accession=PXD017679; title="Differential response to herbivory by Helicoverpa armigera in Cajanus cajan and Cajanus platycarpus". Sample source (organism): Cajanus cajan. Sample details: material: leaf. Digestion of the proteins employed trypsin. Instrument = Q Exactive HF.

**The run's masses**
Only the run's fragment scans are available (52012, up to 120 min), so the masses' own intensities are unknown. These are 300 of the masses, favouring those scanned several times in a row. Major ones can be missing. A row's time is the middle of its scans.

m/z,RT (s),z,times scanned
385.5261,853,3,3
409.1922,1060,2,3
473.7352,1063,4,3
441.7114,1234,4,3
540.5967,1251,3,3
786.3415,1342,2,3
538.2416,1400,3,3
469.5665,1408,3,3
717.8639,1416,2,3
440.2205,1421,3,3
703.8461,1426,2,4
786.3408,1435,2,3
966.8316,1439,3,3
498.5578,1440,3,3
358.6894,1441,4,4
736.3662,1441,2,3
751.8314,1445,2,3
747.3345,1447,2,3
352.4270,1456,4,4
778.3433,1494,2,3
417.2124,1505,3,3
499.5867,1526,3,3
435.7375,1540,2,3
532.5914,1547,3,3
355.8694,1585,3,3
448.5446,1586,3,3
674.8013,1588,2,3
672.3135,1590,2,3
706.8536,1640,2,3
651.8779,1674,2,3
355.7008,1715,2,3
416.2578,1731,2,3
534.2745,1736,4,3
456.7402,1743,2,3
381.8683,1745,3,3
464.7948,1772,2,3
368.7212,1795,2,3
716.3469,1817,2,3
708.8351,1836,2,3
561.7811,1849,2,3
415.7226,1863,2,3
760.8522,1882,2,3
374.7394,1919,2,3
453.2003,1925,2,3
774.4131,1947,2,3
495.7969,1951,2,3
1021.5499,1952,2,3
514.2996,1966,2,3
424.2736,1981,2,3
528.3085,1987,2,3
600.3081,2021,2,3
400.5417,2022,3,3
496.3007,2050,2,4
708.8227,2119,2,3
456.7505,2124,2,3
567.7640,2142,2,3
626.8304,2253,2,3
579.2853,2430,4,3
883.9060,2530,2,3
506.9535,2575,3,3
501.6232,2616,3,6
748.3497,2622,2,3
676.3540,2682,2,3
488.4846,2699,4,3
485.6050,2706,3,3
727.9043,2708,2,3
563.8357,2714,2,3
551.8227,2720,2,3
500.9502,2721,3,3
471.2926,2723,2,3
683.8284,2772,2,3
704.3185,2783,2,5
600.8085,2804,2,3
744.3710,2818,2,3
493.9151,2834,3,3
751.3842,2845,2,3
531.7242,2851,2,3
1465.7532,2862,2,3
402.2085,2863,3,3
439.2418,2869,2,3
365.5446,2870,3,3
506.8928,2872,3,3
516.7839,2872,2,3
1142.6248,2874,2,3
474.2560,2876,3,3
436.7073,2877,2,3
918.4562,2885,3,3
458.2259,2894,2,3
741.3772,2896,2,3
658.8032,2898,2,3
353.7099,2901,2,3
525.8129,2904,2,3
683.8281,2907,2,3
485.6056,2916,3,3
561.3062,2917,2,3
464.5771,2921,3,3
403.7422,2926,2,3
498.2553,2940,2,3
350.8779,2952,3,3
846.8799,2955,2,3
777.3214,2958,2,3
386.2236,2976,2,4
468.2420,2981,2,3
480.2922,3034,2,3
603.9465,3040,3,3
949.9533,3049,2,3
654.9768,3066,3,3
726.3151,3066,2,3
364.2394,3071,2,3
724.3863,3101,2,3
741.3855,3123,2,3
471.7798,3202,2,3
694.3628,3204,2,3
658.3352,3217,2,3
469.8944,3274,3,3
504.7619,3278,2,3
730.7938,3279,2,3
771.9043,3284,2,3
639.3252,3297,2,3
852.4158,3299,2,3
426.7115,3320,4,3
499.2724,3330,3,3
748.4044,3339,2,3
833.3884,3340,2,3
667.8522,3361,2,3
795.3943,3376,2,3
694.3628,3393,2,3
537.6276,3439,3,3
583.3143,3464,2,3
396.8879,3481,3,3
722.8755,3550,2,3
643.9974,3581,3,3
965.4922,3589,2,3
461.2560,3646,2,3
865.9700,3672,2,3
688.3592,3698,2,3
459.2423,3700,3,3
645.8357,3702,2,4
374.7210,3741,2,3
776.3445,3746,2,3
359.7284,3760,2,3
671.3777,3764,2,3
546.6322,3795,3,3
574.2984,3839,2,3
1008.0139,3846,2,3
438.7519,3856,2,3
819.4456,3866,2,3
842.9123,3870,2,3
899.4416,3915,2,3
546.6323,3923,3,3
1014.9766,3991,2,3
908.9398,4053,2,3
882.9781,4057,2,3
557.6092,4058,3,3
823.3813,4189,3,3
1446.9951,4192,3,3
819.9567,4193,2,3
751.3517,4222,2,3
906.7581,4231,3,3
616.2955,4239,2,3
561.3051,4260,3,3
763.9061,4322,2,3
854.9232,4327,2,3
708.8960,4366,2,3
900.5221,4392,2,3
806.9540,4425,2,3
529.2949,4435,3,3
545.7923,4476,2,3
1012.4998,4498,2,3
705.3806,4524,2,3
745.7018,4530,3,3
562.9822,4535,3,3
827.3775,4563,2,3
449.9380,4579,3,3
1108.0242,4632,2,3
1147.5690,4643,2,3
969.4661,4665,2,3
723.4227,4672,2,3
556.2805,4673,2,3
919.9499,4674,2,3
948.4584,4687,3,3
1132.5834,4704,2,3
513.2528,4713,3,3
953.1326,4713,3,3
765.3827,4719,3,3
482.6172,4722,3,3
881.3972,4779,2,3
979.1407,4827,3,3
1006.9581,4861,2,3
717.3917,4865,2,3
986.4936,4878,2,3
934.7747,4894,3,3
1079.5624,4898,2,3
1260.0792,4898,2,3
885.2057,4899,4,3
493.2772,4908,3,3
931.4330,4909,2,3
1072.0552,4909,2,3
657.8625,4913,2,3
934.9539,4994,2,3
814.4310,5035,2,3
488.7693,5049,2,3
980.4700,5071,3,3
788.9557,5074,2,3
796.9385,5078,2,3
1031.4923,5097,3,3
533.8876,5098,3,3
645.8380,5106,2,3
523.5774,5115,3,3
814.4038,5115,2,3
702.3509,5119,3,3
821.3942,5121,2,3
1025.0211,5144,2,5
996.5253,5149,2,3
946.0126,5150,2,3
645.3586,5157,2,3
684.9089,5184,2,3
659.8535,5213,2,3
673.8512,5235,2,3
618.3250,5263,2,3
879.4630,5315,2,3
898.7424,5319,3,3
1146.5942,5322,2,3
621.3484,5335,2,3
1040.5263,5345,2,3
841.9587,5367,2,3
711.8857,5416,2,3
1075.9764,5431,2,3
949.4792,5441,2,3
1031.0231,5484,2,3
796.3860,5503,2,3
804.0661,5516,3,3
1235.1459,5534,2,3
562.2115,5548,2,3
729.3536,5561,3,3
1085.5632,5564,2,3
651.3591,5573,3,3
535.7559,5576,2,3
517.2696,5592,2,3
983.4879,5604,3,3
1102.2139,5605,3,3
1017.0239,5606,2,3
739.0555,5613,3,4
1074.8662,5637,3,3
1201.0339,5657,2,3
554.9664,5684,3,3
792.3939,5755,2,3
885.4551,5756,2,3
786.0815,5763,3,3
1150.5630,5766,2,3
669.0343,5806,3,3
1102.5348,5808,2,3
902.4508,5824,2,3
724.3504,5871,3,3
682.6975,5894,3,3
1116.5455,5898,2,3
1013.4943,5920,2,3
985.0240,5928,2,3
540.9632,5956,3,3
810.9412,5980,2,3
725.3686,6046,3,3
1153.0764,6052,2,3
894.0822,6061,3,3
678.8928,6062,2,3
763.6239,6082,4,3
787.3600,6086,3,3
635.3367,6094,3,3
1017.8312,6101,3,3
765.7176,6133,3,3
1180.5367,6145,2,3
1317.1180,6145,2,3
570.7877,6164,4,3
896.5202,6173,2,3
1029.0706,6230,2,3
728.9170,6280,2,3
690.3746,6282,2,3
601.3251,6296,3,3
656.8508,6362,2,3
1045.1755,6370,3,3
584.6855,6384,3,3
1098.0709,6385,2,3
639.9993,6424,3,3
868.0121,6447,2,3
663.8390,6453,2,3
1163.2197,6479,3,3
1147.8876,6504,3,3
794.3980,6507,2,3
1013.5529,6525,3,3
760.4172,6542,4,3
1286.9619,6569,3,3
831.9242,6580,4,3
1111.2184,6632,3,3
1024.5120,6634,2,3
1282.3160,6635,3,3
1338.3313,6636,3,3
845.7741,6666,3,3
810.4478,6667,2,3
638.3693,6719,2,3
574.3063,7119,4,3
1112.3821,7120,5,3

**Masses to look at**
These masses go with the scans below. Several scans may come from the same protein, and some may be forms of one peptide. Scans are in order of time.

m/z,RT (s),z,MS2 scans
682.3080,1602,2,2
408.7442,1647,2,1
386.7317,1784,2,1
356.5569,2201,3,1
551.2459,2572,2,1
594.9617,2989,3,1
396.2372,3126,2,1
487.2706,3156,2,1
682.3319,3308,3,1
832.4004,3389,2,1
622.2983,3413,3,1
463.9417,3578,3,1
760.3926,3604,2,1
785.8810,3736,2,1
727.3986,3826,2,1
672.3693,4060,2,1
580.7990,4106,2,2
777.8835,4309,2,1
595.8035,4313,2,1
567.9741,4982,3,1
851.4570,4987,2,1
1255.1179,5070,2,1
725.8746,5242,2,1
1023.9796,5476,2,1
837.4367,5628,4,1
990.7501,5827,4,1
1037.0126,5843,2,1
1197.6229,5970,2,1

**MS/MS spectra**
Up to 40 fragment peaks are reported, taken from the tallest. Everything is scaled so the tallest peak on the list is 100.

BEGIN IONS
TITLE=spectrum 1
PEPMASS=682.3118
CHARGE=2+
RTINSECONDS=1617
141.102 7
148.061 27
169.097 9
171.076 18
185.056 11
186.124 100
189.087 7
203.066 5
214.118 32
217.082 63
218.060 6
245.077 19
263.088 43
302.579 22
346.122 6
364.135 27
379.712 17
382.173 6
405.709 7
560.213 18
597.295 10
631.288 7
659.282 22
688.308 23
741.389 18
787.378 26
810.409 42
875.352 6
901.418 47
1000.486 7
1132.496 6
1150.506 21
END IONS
Putative peptide: NVKPASSGC[+57.0215]VTDE
Conf.: near certain, 99%
Protein: dihydroxy-acid dehydratase (KK1_005445, A0A151U0J0)
Labelled peaks:
a2	186.124
int(TD)	217.082
b9	901.418
y2	263.088
b2	214.118
y1	148.061
y3	364.135
y11	1150.506
y2-H2O	245.077
b8	741.389
int(PASSGC[+57.0215])	560.213
int(PA)	169.097
int(TD-CO)	189.087
int(PA-CO)	141.102
b10	1000.486
int(GC[+57.0215])	218.060
y11-H2O	1132.496
y3-H2O	346.122

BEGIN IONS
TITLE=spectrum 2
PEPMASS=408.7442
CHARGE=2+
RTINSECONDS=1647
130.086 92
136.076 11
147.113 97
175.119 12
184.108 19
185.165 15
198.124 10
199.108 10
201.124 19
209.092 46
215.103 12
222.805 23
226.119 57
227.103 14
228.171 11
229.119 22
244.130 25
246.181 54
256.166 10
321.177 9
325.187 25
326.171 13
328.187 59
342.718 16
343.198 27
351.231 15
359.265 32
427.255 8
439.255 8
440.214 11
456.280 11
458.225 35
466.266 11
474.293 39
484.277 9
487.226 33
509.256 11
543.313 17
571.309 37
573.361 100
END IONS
Putative peptide: DKVDIVK
Conf.: near certain, 98%
Protein: Subtilisin-like protease (KK1_032113, A0A151RUT4)
Labelled peaks:
y5	573.361
y1	147.113
y1-NH3	130.086
int(VDI)	328.187
b2-H2O	226.119
y2	246.181
y4	474.293
b5	571.309
b4	458.225
y3	359.265
b3	343.198
b3-H2O	325.187
b2	244.130
int(DI)	229.119
int(DI-CO)	201.124
a5	543.313
y6-NH3++	342.718
y6++	351.231
b2-NH3	227.103
b3-NH3	326.171
int(VD)	215.103
y4-H2O	456.280
y2-H2O	228.171
b4-H2O	440.214
int(VDIV)	427.255

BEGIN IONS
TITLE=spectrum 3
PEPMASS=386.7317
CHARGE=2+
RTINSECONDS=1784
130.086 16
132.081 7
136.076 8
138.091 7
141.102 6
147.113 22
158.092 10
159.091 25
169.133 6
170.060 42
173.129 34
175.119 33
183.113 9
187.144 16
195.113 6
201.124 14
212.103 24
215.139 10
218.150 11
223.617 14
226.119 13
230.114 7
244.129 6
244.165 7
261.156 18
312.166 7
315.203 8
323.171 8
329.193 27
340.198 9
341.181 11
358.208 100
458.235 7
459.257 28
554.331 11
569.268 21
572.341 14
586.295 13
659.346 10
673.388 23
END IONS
Putative peptide: VTLTPNK
Conf.: near certain, 98%
Protein: Subtilisin-like protease (KK1_032113, A0A151RUT4)
Labelled peaks:
y3	358.208
a2	173.129
y4	459.257
int(PN)	212.103
y6	673.388
y1	147.113
y2	261.156
int(TL-CO)	187.144
y1-NH3	130.086
y5	572.341
b2	201.124
y3-NH3	341.181
y5-H2O	554.331
int(TL)	215.139
b2-H2O	183.113
y3-H2O	340.198
y2-NH3	244.129

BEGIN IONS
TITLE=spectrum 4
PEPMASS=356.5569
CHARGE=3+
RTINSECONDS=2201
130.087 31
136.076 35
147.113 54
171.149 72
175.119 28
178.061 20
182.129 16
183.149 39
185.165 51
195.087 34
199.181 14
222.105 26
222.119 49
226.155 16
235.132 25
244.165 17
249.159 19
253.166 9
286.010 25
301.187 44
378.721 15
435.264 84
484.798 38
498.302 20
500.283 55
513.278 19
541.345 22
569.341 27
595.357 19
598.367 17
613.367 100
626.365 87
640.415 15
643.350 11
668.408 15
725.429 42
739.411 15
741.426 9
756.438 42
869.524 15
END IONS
Putative peptide: VVIIRGEGPK
Conf.: near certain, 99%
Protein: dihydroxy-acid dehydratase (KK1_005445, A0A151U0J0)
Labelled peaks:
y8++	435.264
a2	171.149
y1	147.113
y3	301.187
y7	756.438
y9++	484.798
y1-NH3	130.087
y2	244.165
y2-H2O	226.155
y7-NH3	739.411
y7++	378.721
y8	869.524
y6	643.350

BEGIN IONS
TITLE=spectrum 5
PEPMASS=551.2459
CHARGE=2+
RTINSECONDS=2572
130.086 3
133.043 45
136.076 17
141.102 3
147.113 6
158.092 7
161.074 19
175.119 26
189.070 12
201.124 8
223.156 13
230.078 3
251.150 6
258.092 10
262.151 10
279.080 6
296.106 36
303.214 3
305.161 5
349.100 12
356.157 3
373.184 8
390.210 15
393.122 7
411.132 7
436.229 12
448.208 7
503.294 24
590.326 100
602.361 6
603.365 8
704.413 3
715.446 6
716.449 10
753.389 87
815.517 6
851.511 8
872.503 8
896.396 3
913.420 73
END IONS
Putative peptide: GMC[+57.0215]YSLQSR
Conf.: near certain, 99%
Protein: dihydroxy-acid dehydratase (KK1_005445, A0A151U0J0)
Labelled peaks:
y5	590.326
y6	753.389
y7	913.420
imm(C(cam))	133.043
y1	175.119
y4	503.294
a2	161.074
imm(Y)	136.076
y3	390.210
b3	349.100
b2	189.070
y2	262.151
y3-NH3	373.184
int(SL)	201.124
int(C[+57.0215]YS)	411.132
int(C[+57.0215]YS-H2O)	393.122
y1-NH3	158.092
y7-H2O++	448.208
y7-NH3	896.396

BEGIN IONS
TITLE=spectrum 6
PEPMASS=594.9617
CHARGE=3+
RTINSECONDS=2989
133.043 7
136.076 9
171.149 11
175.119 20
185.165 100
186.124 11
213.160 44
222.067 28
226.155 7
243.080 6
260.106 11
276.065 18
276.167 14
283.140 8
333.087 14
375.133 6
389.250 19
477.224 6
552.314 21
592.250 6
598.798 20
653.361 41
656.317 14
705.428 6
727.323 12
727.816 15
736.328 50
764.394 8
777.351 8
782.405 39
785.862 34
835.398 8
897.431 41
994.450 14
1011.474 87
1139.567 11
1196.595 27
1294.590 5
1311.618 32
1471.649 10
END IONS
Putative peptide: no peptide assigned

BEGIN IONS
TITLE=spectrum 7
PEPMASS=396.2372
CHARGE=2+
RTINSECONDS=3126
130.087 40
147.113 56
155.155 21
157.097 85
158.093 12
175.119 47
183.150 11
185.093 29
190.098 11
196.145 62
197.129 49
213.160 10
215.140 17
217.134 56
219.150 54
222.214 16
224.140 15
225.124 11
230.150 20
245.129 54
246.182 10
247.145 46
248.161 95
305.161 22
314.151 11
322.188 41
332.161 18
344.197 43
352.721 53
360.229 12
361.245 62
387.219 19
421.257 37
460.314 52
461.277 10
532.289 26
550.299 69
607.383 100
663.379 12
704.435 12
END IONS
Putative peptide: SPFVLTK
Conf.: near certain, 99%
Protein: Subtilisin-like protease (KK1_032113, A0A151RUT4)
Labelled peaks:
y5	607.383
y2	248.161
a2	157.097
y3	361.245
y1	147.113
int(PF-CO)	217.134
int(FV-CO)	219.150
int(PF)	245.129
y6++	352.721
y4	460.314
int(LT-H2O)	197.129
int(FV)	247.145
int(PFV)	344.197
y1-NH3	130.087
b2	185.093
y2-H2O	230.150
b3	332.161
int(LT)	215.140
int(FVL)	360.229
y6	704.435
b3-H2O	314.151
int(FVLT)	461.277
int(VL)	213.160

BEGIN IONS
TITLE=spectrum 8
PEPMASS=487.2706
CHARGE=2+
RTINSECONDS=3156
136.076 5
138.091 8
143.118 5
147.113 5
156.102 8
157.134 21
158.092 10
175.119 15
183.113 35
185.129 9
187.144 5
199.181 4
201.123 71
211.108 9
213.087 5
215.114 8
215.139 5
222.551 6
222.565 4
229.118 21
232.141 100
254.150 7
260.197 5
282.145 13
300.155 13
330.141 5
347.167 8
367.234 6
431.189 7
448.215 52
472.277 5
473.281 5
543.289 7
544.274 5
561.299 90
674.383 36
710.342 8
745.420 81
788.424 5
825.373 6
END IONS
Putative peptide: EVALLTDGR
Conf.: near certain, 99%
Protein: dihydroxy-acid dehydratase (KK1_005445, A0A151U0J0)
Labelled peaks:
y2	232.141
y5	561.299
y7	745.420
a2	201.123
y4	448.215
y6	674.383
b2	229.118
int(AL-CO)	157.134
y1	175.119
b3-H2O	282.145
b3	300.155
y1-NH3	158.092
b2-H2O	211.108
int(AL)	185.129
y2-NH3	215.114
y3	347.167
y4-NH3	431.189
y5-H2O	543.289
int(LT)	215.139
y3-NH3	330.141
int(LT-CO)	187.144
y5-NH3	544.274

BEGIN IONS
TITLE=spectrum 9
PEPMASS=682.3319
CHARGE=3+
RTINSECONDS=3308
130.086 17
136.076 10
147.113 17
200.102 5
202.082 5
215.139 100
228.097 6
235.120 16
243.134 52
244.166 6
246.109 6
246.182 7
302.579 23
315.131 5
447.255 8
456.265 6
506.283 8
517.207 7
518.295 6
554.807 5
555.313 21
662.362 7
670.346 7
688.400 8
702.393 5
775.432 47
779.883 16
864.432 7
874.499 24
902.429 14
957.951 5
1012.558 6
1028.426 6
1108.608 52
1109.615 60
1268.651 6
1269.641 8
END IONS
Putative peptide: LESGTSMAC[+57.0215]PHVSGLASNVK
Conf.: near certain, 99%
Protein: Subtilisin-like protease (KK1_032113, A0A151RUT4)
Labelled peaks:
a2	215.139
y11 iso1	1109.615
b2	243.134
y11	1108.608
y8	775.432
y9	874.499
y1-NH3	130.086
y1	147.113
int(PH)	235.120
y10++	506.283
y7	688.400
y4	447.255
y2	246.182
y13++	670.346
y5	518.295
int(SGT)	246.109
int(SGT-H2O)	228.097
y12	1268.651
y19-NH3++	957.951
int(SN)	202.082
y11++	554.807

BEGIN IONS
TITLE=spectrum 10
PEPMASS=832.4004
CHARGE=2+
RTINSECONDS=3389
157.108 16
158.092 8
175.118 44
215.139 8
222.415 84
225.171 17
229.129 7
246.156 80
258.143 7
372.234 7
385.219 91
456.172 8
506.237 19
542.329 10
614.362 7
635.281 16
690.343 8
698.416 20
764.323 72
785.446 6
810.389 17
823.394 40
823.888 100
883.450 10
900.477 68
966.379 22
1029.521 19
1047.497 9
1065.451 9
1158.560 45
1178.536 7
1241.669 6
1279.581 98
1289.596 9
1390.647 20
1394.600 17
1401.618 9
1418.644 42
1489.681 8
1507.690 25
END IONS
Putative peptide: unidentified

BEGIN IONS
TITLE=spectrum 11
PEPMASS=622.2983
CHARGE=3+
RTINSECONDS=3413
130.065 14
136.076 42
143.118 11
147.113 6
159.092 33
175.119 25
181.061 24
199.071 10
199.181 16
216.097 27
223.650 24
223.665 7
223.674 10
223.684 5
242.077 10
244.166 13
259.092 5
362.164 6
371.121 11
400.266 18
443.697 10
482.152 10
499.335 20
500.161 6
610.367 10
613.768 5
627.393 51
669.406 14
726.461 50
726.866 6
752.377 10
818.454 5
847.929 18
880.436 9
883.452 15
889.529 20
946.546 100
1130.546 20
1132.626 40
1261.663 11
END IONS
Putative peptide: no reliable match

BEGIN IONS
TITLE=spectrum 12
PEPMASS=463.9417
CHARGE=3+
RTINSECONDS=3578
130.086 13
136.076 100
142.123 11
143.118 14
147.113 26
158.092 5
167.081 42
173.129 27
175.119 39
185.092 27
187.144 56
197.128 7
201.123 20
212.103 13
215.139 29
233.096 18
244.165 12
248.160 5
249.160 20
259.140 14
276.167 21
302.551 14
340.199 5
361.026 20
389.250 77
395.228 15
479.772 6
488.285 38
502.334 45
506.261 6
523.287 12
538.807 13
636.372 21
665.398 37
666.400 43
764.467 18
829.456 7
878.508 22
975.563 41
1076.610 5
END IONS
Compared with scan 3, the neutral mass is about 617.35 Da heavier. The peaks in common include that scan's b2 and y1. Moved by the same mass: scan 3's y2 to 878.508 (y7 here), y3 to 975.563 (y8 here), y4 to 1076.610 (y9 here).
Putative peptide: VTLTPNKLQFTK
Conf.: near certain, 99%
Protein: Subtilisin-like protease (KK1_032113, A0A151RUT4)
Labelled peaks:
y8	975.563
y8++	488.285
a2	173.129
y1	147.113
y7	878.508
y5	636.372
b2	201.123
y6	764.467
y3	395.228
y1-NH3	130.086
y9++	538.807
y4	523.287
y8-NH3++	479.772
y4-NH3	506.261
y9	1076.610
int(PNK)	340.199
y2	248.160

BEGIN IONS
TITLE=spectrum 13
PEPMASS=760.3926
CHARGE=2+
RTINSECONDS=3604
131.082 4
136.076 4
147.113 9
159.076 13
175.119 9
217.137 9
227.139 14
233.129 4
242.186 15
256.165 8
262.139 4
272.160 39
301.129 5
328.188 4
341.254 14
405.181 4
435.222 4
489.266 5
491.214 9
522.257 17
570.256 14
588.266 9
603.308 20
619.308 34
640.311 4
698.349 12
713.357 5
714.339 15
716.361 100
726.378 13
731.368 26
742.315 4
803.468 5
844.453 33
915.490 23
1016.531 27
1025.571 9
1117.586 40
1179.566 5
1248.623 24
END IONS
Putative peptide: SAIMTTAIQNDNLK
Conf.: near certain, 99%
Protein: Subtilisin-like protease (KK1_032113, A0A151RUT4)
Labelled peaks:
y10	1117.586
b3	272.160
y7	844.453
y9	1016.531
y6	731.368
y11	1248.623
y8	915.490
y5	603.308
y6-NH3	714.339
y2-H2O	242.186
b2	159.076
y1	147.113
y4	489.266
y6-H2O	713.357
a2	131.082
int(MTTA)	405.181

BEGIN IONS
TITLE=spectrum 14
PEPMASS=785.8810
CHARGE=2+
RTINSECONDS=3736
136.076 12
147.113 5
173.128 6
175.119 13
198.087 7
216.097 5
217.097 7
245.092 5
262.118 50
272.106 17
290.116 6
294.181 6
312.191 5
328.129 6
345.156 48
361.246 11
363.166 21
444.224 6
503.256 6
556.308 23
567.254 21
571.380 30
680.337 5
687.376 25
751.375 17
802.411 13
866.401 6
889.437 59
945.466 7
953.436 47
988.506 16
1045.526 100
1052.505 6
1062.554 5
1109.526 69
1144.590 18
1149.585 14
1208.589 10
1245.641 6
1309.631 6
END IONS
Putative peptide: FNTVGVSDAISM[+15.9949]GTR
Conf.: near certain, 99%
Protein: dihydroxy-acid dehydratase (KK1_005445, A0A151U0J0)
Labelled peaks:
y11-CH4SO	1045.526
y11	1109.526
y9-CH4SO	889.437
b2	262.118
b3-H2O	345.156
y9	953.436
y7-CH4SO	687.376
y5	567.254
b3	363.166
y12-CH4SO	1144.590
y7	751.375
y10-CH4SO	988.506
y1	175.119
y12	1208.589
int(NT-H2O)	198.087
y8	866.401
y13	1309.631
b4-H2O	444.224
y13-CH4SO	1245.641
y10	1052.505
y5-CH4SO	503.256
int(NT)	216.097
b2-NH3	245.092
y6	680.337

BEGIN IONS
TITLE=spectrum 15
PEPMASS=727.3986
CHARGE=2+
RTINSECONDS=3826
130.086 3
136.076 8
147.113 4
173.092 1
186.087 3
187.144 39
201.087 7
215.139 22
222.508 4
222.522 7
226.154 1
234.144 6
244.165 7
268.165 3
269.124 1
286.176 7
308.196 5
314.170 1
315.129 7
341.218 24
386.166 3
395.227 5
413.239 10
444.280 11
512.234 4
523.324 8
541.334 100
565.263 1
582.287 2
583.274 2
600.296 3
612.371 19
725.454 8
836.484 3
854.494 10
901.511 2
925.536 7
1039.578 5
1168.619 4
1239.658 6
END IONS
Putative peptide: TLAENAELAPPLSK
Conf.: near certain, 99%
Protein: dihydroxy-acid dehydratase (KK1_005445, A0A151U0J0)
Labelled peaks:
y5	541.334
a2	187.144
b2	215.139
y6	612.371
y4	444.280
y8	854.494
y5-H2O	523.324
y7	725.454
int(AE)	201.087
int(AEN)	315.129
y9	925.536
b3	286.176
y12	1239.658
y2	234.144
y10	1039.578
int(PPL)	308.196
int(PPLS)	395.227
y1	147.113
y11	1168.619
b5-NH3	512.234
int(NA)	186.087
y8-H2O	836.484
int(AENA)	386.166
b3-H2O	268.165
b6	600.296
y1-NH3	130.086
b6-H2O	582.287
b6-NH3	583.274
int(AE-CO)	173.092
int(LAE)	314.170

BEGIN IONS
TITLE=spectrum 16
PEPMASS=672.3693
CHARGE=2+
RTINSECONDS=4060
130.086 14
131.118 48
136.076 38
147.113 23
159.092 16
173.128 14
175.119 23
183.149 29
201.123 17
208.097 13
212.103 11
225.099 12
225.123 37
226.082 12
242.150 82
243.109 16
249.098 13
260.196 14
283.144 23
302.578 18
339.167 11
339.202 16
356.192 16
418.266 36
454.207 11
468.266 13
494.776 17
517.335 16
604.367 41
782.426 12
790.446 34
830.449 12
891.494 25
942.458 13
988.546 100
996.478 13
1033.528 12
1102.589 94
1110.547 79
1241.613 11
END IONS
Putative peptide: IQNPTWSVSAIK
Conf.: near certain, 99%
Protein: Subtilisin-like protease (KK1_032113, A0A151RUT4)
Labelled peaks:
y9	988.546
y10	1102.589
b2	242.150
y6	604.367
b2-NH3	225.123
y4	418.266
y7	790.446
y8	891.494
y1	147.113
y9++	494.776
int(QN)	243.109
b3	356.192
y5	517.335
imm(W)	159.092
y2	260.196
y1-NH3	130.086
b9-NH3	996.478
b3-NH3	339.167
int(NP)	212.103

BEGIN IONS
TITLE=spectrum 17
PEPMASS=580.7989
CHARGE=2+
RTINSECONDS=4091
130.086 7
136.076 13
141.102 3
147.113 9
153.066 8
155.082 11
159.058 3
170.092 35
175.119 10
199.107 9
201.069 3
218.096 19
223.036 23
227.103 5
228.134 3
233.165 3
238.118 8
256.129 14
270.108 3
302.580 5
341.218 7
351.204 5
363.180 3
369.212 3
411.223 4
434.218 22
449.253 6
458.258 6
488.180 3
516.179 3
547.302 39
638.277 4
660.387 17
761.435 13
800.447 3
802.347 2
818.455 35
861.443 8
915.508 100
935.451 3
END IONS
Putative peptide: NMPGTIIAMGR
Conf.: near certain, 99%
Protein: dihydroxy-acid dehydratase (KK1_005445, A0A151U0J0)
Labelled peaks:
y9	915.508
y5	547.302
y8	818.455
y4	434.218
a2	218.096
y6	660.387
int(PGT)	256.129
y7	761.435
int(PG)	155.082
y1	175.119
int(PGT-H2O)	238.118
y9++	458.258
y9-H2O++	449.253
y8-H2O	800.447
y3	363.180
int(PGTI)	369.212

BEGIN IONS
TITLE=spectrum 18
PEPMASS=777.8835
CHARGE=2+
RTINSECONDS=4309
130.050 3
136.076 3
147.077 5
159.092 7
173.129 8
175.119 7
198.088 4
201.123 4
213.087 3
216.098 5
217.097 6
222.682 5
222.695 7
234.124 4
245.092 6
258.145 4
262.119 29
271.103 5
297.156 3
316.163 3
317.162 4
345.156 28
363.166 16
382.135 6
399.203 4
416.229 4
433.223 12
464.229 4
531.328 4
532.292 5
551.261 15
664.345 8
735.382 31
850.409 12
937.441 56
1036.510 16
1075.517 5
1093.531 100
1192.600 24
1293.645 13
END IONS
Compared with scan 14, this peptide measures about 15.99 Da lighter. Shared peaks include scan 14's b2, b3 and y1. Shifted by that mass: scan 14's y5 to 551.261, y6 to 664.345, y7 to 735.382, y8 to 850.409, y9 to 937.441.
Putative peptide: FNTVGVSDAISMGTR
Conf.: near certain, 99%
Protein: dihydroxy-acid dehydratase (KK1_005445, A0A151U0J0)
Labelled peaks:
y11	1093.531
y9	937.441
y7	735.382
b2	262.119
b3-H2O	345.156
y12	1192.600
y10	1036.510
b3	363.166
y5	551.261
y13	1293.645
y8	850.409
int(TV-CO)	173.129
y6	664.345
y1	175.119
b2-NH3	245.092
y11-H2O	1075.517
int(NT)	216.098
y4	464.229
int(NT-H2O)	198.088
int(TV)	201.123
int(TVG)	258.145
a2	234.124
y3-NH3	316.163

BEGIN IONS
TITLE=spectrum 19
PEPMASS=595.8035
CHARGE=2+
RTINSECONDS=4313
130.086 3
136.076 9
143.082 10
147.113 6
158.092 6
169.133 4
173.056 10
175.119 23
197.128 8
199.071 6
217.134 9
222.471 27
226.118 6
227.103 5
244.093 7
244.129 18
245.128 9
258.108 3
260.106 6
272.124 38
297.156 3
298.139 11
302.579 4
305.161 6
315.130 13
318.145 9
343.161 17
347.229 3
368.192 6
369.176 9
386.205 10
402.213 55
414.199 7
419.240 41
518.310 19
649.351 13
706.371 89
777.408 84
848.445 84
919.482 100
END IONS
Putative peptide: DGVAAAGMVPFR
Conf.: near certain, 99%
Protein: dihydroxy-acid dehydratase (KK1_005445, A0A151U0J0)
Labelled peaks:
y9	919.482
y6	706.371
y8	848.445
y7	777.408
y3-NH3	402.213
y3	419.240
b3	272.124
y1	175.119
y4	518.310
a3	244.129
b4	343.161
y5	649.351
int(AA)	143.082
a5	386.205
b2	173.056
int(PF)	245.128
int(PF-CO)	217.134
int(VP)	197.128
b5	414.199
y2-NH3	305.161
int(AGM)	260.106
y1-NH3	158.092
int(VP-CO)	169.133

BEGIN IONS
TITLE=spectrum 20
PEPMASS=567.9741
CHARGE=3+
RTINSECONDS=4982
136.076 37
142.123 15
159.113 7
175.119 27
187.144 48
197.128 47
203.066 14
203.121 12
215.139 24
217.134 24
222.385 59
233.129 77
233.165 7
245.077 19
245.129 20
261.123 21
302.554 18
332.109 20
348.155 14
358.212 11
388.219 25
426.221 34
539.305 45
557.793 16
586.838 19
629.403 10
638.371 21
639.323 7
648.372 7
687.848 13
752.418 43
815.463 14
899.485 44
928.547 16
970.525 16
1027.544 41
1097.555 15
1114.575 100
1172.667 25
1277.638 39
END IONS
Putative peptide: VSDEVPFLADLKPSGK
Conf.: very likely, 90%
Protein: dihydroxy-acid dehydratase (KK1_005445, A0A151U0J0)
Labelled peaks:
y4	388.219
y11	1172.667
y11++	586.838
y9	928.547
y8	815.463
y6	629.403
a2	159.113

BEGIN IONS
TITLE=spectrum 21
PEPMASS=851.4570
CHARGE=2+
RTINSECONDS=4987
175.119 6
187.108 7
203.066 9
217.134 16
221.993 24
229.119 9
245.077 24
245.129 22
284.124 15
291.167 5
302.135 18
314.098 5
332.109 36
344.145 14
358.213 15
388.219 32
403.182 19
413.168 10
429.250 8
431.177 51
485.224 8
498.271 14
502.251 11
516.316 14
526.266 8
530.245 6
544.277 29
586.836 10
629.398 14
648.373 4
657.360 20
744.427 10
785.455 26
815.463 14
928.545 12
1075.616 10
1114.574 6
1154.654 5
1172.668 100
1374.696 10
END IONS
The same neutral mass as scan 20, at another charge and at about the same time. Recurring here: that scan's y4, y6, y8, y9, y11 and y11++.
Putative peptide: VSDEVPFLADLKPSGK
Conf.: near certain, 99%
Protein: dihydroxy-acid dehydratase (KK1_005445, A0A151U0J0)
Labelled peaks:
y11	1172.668
b4	431.177
int(SDE)	332.109
y4	388.219
int(PFLAD)	544.277
int(DE)	245.077
int(PF)	245.129
int(PFLADL)	657.360
a4	403.182
b3	302.135
int(PF-CO)	217.134
b3-H2O	284.124
int(PFL)	358.213
y6	629.398
y5	516.316
int(DEV)	344.145
y8	815.463
y9	928.545
a5	502.251
y11++	586.836
y7	744.427
b4-H2O	413.168
y10	1075.616
int(SD)	203.066
int(EV)	229.119
int(PFLA)	429.250
b2	187.108
b5	530.245
y3	291.167
y11-H2O	1154.654
int(SDE-H2O)	314.098

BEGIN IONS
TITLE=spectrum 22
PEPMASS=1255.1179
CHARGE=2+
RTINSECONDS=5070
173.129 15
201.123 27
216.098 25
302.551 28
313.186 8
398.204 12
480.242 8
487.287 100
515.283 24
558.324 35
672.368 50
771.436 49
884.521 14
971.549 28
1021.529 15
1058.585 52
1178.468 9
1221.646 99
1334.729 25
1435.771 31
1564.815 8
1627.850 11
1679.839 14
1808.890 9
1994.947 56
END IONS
Putative peptide: TVTNVGEEDETIYSSIVNAPSGVK
Conf.: near certain, 99%
Protein: Subtilisin-like protease (KK1_032113, A0A151RUT4)
Labelled peaks:
y5	487.287
y12	1221.646
y19	1994.947
y11	1058.585
y7	672.368
y8	771.436
y6	558.324
y14	1435.771
y10	971.549
b2	201.123
y13	1334.729
int(TN)	216.098
b5	515.283
a2	173.129
y16	1679.839
y9	884.521
b4-H2O	398.204
y17	1808.890
y15	1564.815

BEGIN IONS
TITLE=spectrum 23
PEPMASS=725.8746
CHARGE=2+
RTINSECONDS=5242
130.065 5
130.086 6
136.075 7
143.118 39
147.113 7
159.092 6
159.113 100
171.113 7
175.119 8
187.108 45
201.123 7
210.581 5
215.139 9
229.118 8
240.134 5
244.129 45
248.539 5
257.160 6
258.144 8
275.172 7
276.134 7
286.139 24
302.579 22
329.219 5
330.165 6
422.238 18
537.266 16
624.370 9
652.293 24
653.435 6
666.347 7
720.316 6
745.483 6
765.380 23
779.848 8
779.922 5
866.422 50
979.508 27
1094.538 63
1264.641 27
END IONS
Putative peptide: SVGIDLTLDDFQK
Conf.: near certain, 99%
Protein: dihydroxy-acid dehydratase (KK1_005445, A0A151U0J0)
Labelled peaks:
a2	159.113
y9	1094.538
y7	866.422
b2	187.108
b3	244.129
int(GI-CO)	143.118
y8	979.508
y11	1264.641
y5	652.293
int(GID)	286.139
y6	765.380
y3	422.238
y4	537.266
int(LT)	215.139
y2-NH3	258.144
int(ID)	229.118
y1	147.113
int(ID-CO)	201.123
int(FQ)	276.134
int(GI)	171.113
y2	275.172
y2-H2O	257.160
y1-NH3	130.086
int(DLT)	330.165

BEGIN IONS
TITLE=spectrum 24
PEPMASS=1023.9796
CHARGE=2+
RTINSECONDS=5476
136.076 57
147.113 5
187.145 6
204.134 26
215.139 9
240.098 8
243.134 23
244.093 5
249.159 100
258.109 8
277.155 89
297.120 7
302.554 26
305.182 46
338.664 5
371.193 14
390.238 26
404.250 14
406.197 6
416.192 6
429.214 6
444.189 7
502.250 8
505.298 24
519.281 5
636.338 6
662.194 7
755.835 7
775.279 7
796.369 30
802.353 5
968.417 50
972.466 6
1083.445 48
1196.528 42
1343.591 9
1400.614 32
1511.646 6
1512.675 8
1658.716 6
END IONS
Putative peptide: YLLEQGFLDGDC[+57.0215]MTVTGK
Conf.: near certain, 99%
Protein: dihydroxy-acid dehydratase (KK1_005445, A0A151U0J0)
Labelled peaks:
a2	249.159
b2	277.155
imm(Y)	136.076
y9	968.417
y10	1083.445
y3	305.182
y11	1196.528
y13	1400.614
y7	796.369
y2	204.134
b3	390.238
y5	505.298
int(LE)	243.134
y4	404.250
int(LEQ)	371.193
y12	1343.591
int(LE-CO)	215.139
int(EQ-H2O)	240.098
int(EQ)	258.109
y14-H2O++	755.835
y6	636.338
y14-NH3	1511.646
b4	519.281
y1	147.113

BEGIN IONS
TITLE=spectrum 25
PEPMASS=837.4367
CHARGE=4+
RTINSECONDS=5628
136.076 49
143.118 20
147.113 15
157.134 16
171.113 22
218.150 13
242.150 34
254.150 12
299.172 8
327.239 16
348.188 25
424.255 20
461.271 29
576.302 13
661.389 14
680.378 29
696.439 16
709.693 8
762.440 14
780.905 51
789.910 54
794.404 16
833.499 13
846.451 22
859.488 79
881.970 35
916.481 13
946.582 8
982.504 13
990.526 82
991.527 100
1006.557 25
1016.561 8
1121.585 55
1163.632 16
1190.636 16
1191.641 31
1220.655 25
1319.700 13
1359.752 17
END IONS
Putative peptide: RAGGIGLVHITDEEGAIASNYVDFPTTVINSK via the M+2 peak
Conf.: very likely, 90%
Protein: Subtilisin-like protease (KK1_032113, A0A151RUT4)
Labelled peaks:
y8	859.488
y10	1121.585
imm(Y)	136.076
int(GAI)	242.150
y4	461.271
y9	1006.557
y3	348.188
y11	1220.655
y1	147.113
y6	661.389
y7	762.440
b13	1319.700
int(AGGI)	299.172

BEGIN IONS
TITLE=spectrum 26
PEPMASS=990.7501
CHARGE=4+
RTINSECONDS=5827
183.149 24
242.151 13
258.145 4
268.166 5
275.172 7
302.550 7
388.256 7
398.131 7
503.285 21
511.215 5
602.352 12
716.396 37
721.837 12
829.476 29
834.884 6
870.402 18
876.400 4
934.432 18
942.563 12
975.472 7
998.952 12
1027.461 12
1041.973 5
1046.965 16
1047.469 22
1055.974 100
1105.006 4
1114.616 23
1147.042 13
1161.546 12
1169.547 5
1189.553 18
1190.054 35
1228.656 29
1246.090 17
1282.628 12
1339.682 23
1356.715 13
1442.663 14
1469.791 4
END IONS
Putative peptide: FSGGSHGFVVGHIC[+57.0215]PEAQEGGPIGLIQNGDIINVDIQK
Conf.: near certain, 99%
Protein: dihydroxy-acid dehydratase (KK1_005445, A0A151U0J0)
Labelled peaks:
b21++	1055.974
y6	716.396
b24++ iso1	1190.054
y11	1228.656
y7	829.476
y25++	1339.682
y10	1114.616
b21-NH3++	1047.469
y4	503.285
b17++	870.402
b18++	934.432
b24++	1189.553
b25++	1246.090
b21-H2O++	1046.965
b14	1442.663
int(IQ)	242.151
y12	1356.715
b20++	1027.461
b19++	998.952
b14++	721.837
y5	602.352
y8	942.563
b13	1282.628
y2	275.172
y3	388.256
b10	975.472
b16++	834.884
int(GPI)	268.166
b12	1169.547
y2-NH3	258.145
b9	876.400
y13	1469.791

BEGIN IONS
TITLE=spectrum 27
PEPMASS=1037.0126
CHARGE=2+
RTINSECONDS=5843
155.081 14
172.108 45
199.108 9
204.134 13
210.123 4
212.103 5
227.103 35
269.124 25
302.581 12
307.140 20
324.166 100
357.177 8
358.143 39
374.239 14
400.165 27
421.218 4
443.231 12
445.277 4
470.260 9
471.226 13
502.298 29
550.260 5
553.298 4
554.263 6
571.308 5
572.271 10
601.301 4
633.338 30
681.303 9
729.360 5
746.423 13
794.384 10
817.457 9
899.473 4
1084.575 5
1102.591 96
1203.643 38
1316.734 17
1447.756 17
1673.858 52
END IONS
Putative peptide: GGPGMPEMLTPTSAIMGAGLGK
Conf.: near certain, 99%
Protein: dihydroxy-acid dehydratase (KK1_005445, A0A151U0J0)
Labelled peaks:
y12	1102.591
y17	1673.858
int(MPE)	358.143
y13	1203.643
int(PE)	227.103
y7	633.338
y6	502.298
b5	400.165
b4	269.124
y14	1316.734
y15	1447.756
int(GP)	155.081
y4	374.239
y8	746.423
int(PEML)	471.226
y2	204.134
int(MLTP)	443.231
int(PEMLT)	572.271
int(TP)	199.108
y9	817.457
int(PTSAI)	470.260
int(PTSA)	357.177
y12-H2O	1084.575
b3	212.103
int(PTSAIM)	601.301
y5	445.277

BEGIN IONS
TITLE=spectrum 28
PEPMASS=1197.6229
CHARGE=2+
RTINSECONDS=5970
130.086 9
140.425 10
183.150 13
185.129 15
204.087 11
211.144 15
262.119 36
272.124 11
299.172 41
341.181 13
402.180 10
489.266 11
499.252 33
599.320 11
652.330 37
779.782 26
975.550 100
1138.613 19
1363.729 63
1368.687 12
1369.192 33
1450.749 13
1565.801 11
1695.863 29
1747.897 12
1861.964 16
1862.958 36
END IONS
Putative peptide: AINFSPLSNSPQYPLIYAEAAK
Conf.: very likely, 90%
Protein: Subtilisin-like protease (KK1_032113, A0A151RUT4)
Labelled peaks:
y9	975.550
y12	1363.729
b3	299.172
y6	652.330
y17 iso1	1862.958
int(NF)	262.119
int(PLSNS)	499.252
y10	1138.613
y17	1861.964
int(PL)	211.144
b2	185.129
y13	1450.749
int(PL-CO)	183.150
y16-NH3	1747.897
int(AEA)	272.124
y5	489.266
int(PQYPL)	599.320
y1-NH3	130.086

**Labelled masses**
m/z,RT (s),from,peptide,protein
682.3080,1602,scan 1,NVKPASSGC[+57.0215]VTDE,dihydroxy-acid dehydratase (A0A151U0J0)
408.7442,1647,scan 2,DKVDIVK,Subtilisin-like protease (A0A151RUT4)
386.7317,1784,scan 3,VTLTPNK,Subtilisin-like protease (A0A151RUT4)
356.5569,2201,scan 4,VVIIRGEGPK,dihydroxy-acid dehydratase (A0A151U0J0)
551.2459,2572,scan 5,GMC[+57.0215]YSLQSR,dihydroxy-acid dehydratase (A0A151U0J0)
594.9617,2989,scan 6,unknown,-
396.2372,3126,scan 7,SPFVLTK,Subtilisin-like protease (A0A151RUT4)
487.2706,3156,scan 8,EVALLTDGR,dihydroxy-acid dehydratase (A0A151U0J0)
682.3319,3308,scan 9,LESGTSMAC[+57.0215]PHVSGLASNVK,Subtilisin-like protease (A0A151RUT4)
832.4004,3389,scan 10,unknown,-
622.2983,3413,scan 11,unknown,-
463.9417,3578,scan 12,VTLTPNKLQFTK,Subtilisin-like protease (A0A151RUT4)
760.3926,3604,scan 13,SAIMTTAIQNDNLK,Subtilisin-like protease (A0A151RUT4)
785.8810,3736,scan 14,FNTVGVSDAISM[+15.9949]GTR,dihydroxy-acid dehydratase (A0A151U0J0)
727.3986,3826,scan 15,TLAENAELAPPLSK,dihydroxy-acid dehydratase (A0A151U0J0)
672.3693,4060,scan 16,IQNPTWSVSAIK,Subtilisin-like protease (A0A151RUT4)
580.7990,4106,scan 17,NMPGTIIAMGR,dihydroxy-acid dehydratase (A0A151U0J0)
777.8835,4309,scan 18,FNTVGVSDAISMGTR,dihydroxy-acid dehydratase (A0A151U0J0)
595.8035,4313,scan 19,DGVAAAGMVPFR,dihydroxy-acid dehydratase (A0A151U0J0)
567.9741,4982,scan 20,VSDEVPFLADLKPSGK,dihydroxy-acid dehydratase (A0A151U0J0)
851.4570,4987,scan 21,VSDEVPFLADLKPSGK,dihydroxy-acid dehydratase (A0A151U0J0)
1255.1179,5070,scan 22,TVTNVGEEDETIYSSIVNAPSGVK,Subtilisin-like protease (A0A151RUT4)
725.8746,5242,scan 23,SVGIDLTLDDFQK,dihydroxy-acid dehydratase (A0A151U0J0)
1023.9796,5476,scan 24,YLLEQGFLDGDC[+57.0215]MTVTGK,dihydroxy-acid dehydratase (A0A151U0J0)
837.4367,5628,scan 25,RAGGIGLVHITDEEGAIASNYVDFPTTVINSK via the M+2 peak,Subtilisin-like protease (A0A151RUT4)
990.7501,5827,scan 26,FSGGSHGFVVGHIC[+57.0215]PEAQEGGPIGLIQNGDIINVDIQK,dihydroxy-acid dehydratase (A0A151U0J0)
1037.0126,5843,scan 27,GGPGMPEMLTPTSAIMGAGLGK,dihydroxy-acid dehydratase (A0A151U0J0)
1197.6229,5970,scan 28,AINFSPLSNSPQYPLIYAEAAK,Subtilisin-like protease (A0A151RUT4)

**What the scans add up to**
- Scans 1, 4, 5, 8, 14, 15, 17, 18, 19, 20, 21, 23, 24, 26 and 27: 13 peptides of dihydroxy-acid dehydratase (KK1_005445, A0A151U0J0). These scans cover residues 31-66, 94-104, 252-280, 298-329, 399-477 and 514-526 of its 526 residues.
- Scans 2, 3, 7, 9, 12, 13, 16, 22, 25 and 28: 10 peptides of Subtilisin-like protease (KK1_032113, A0A151RUT4). These scans cover residues 362-383, 424-462, 546-591, 690-725 and 762-768 of its 768 residues.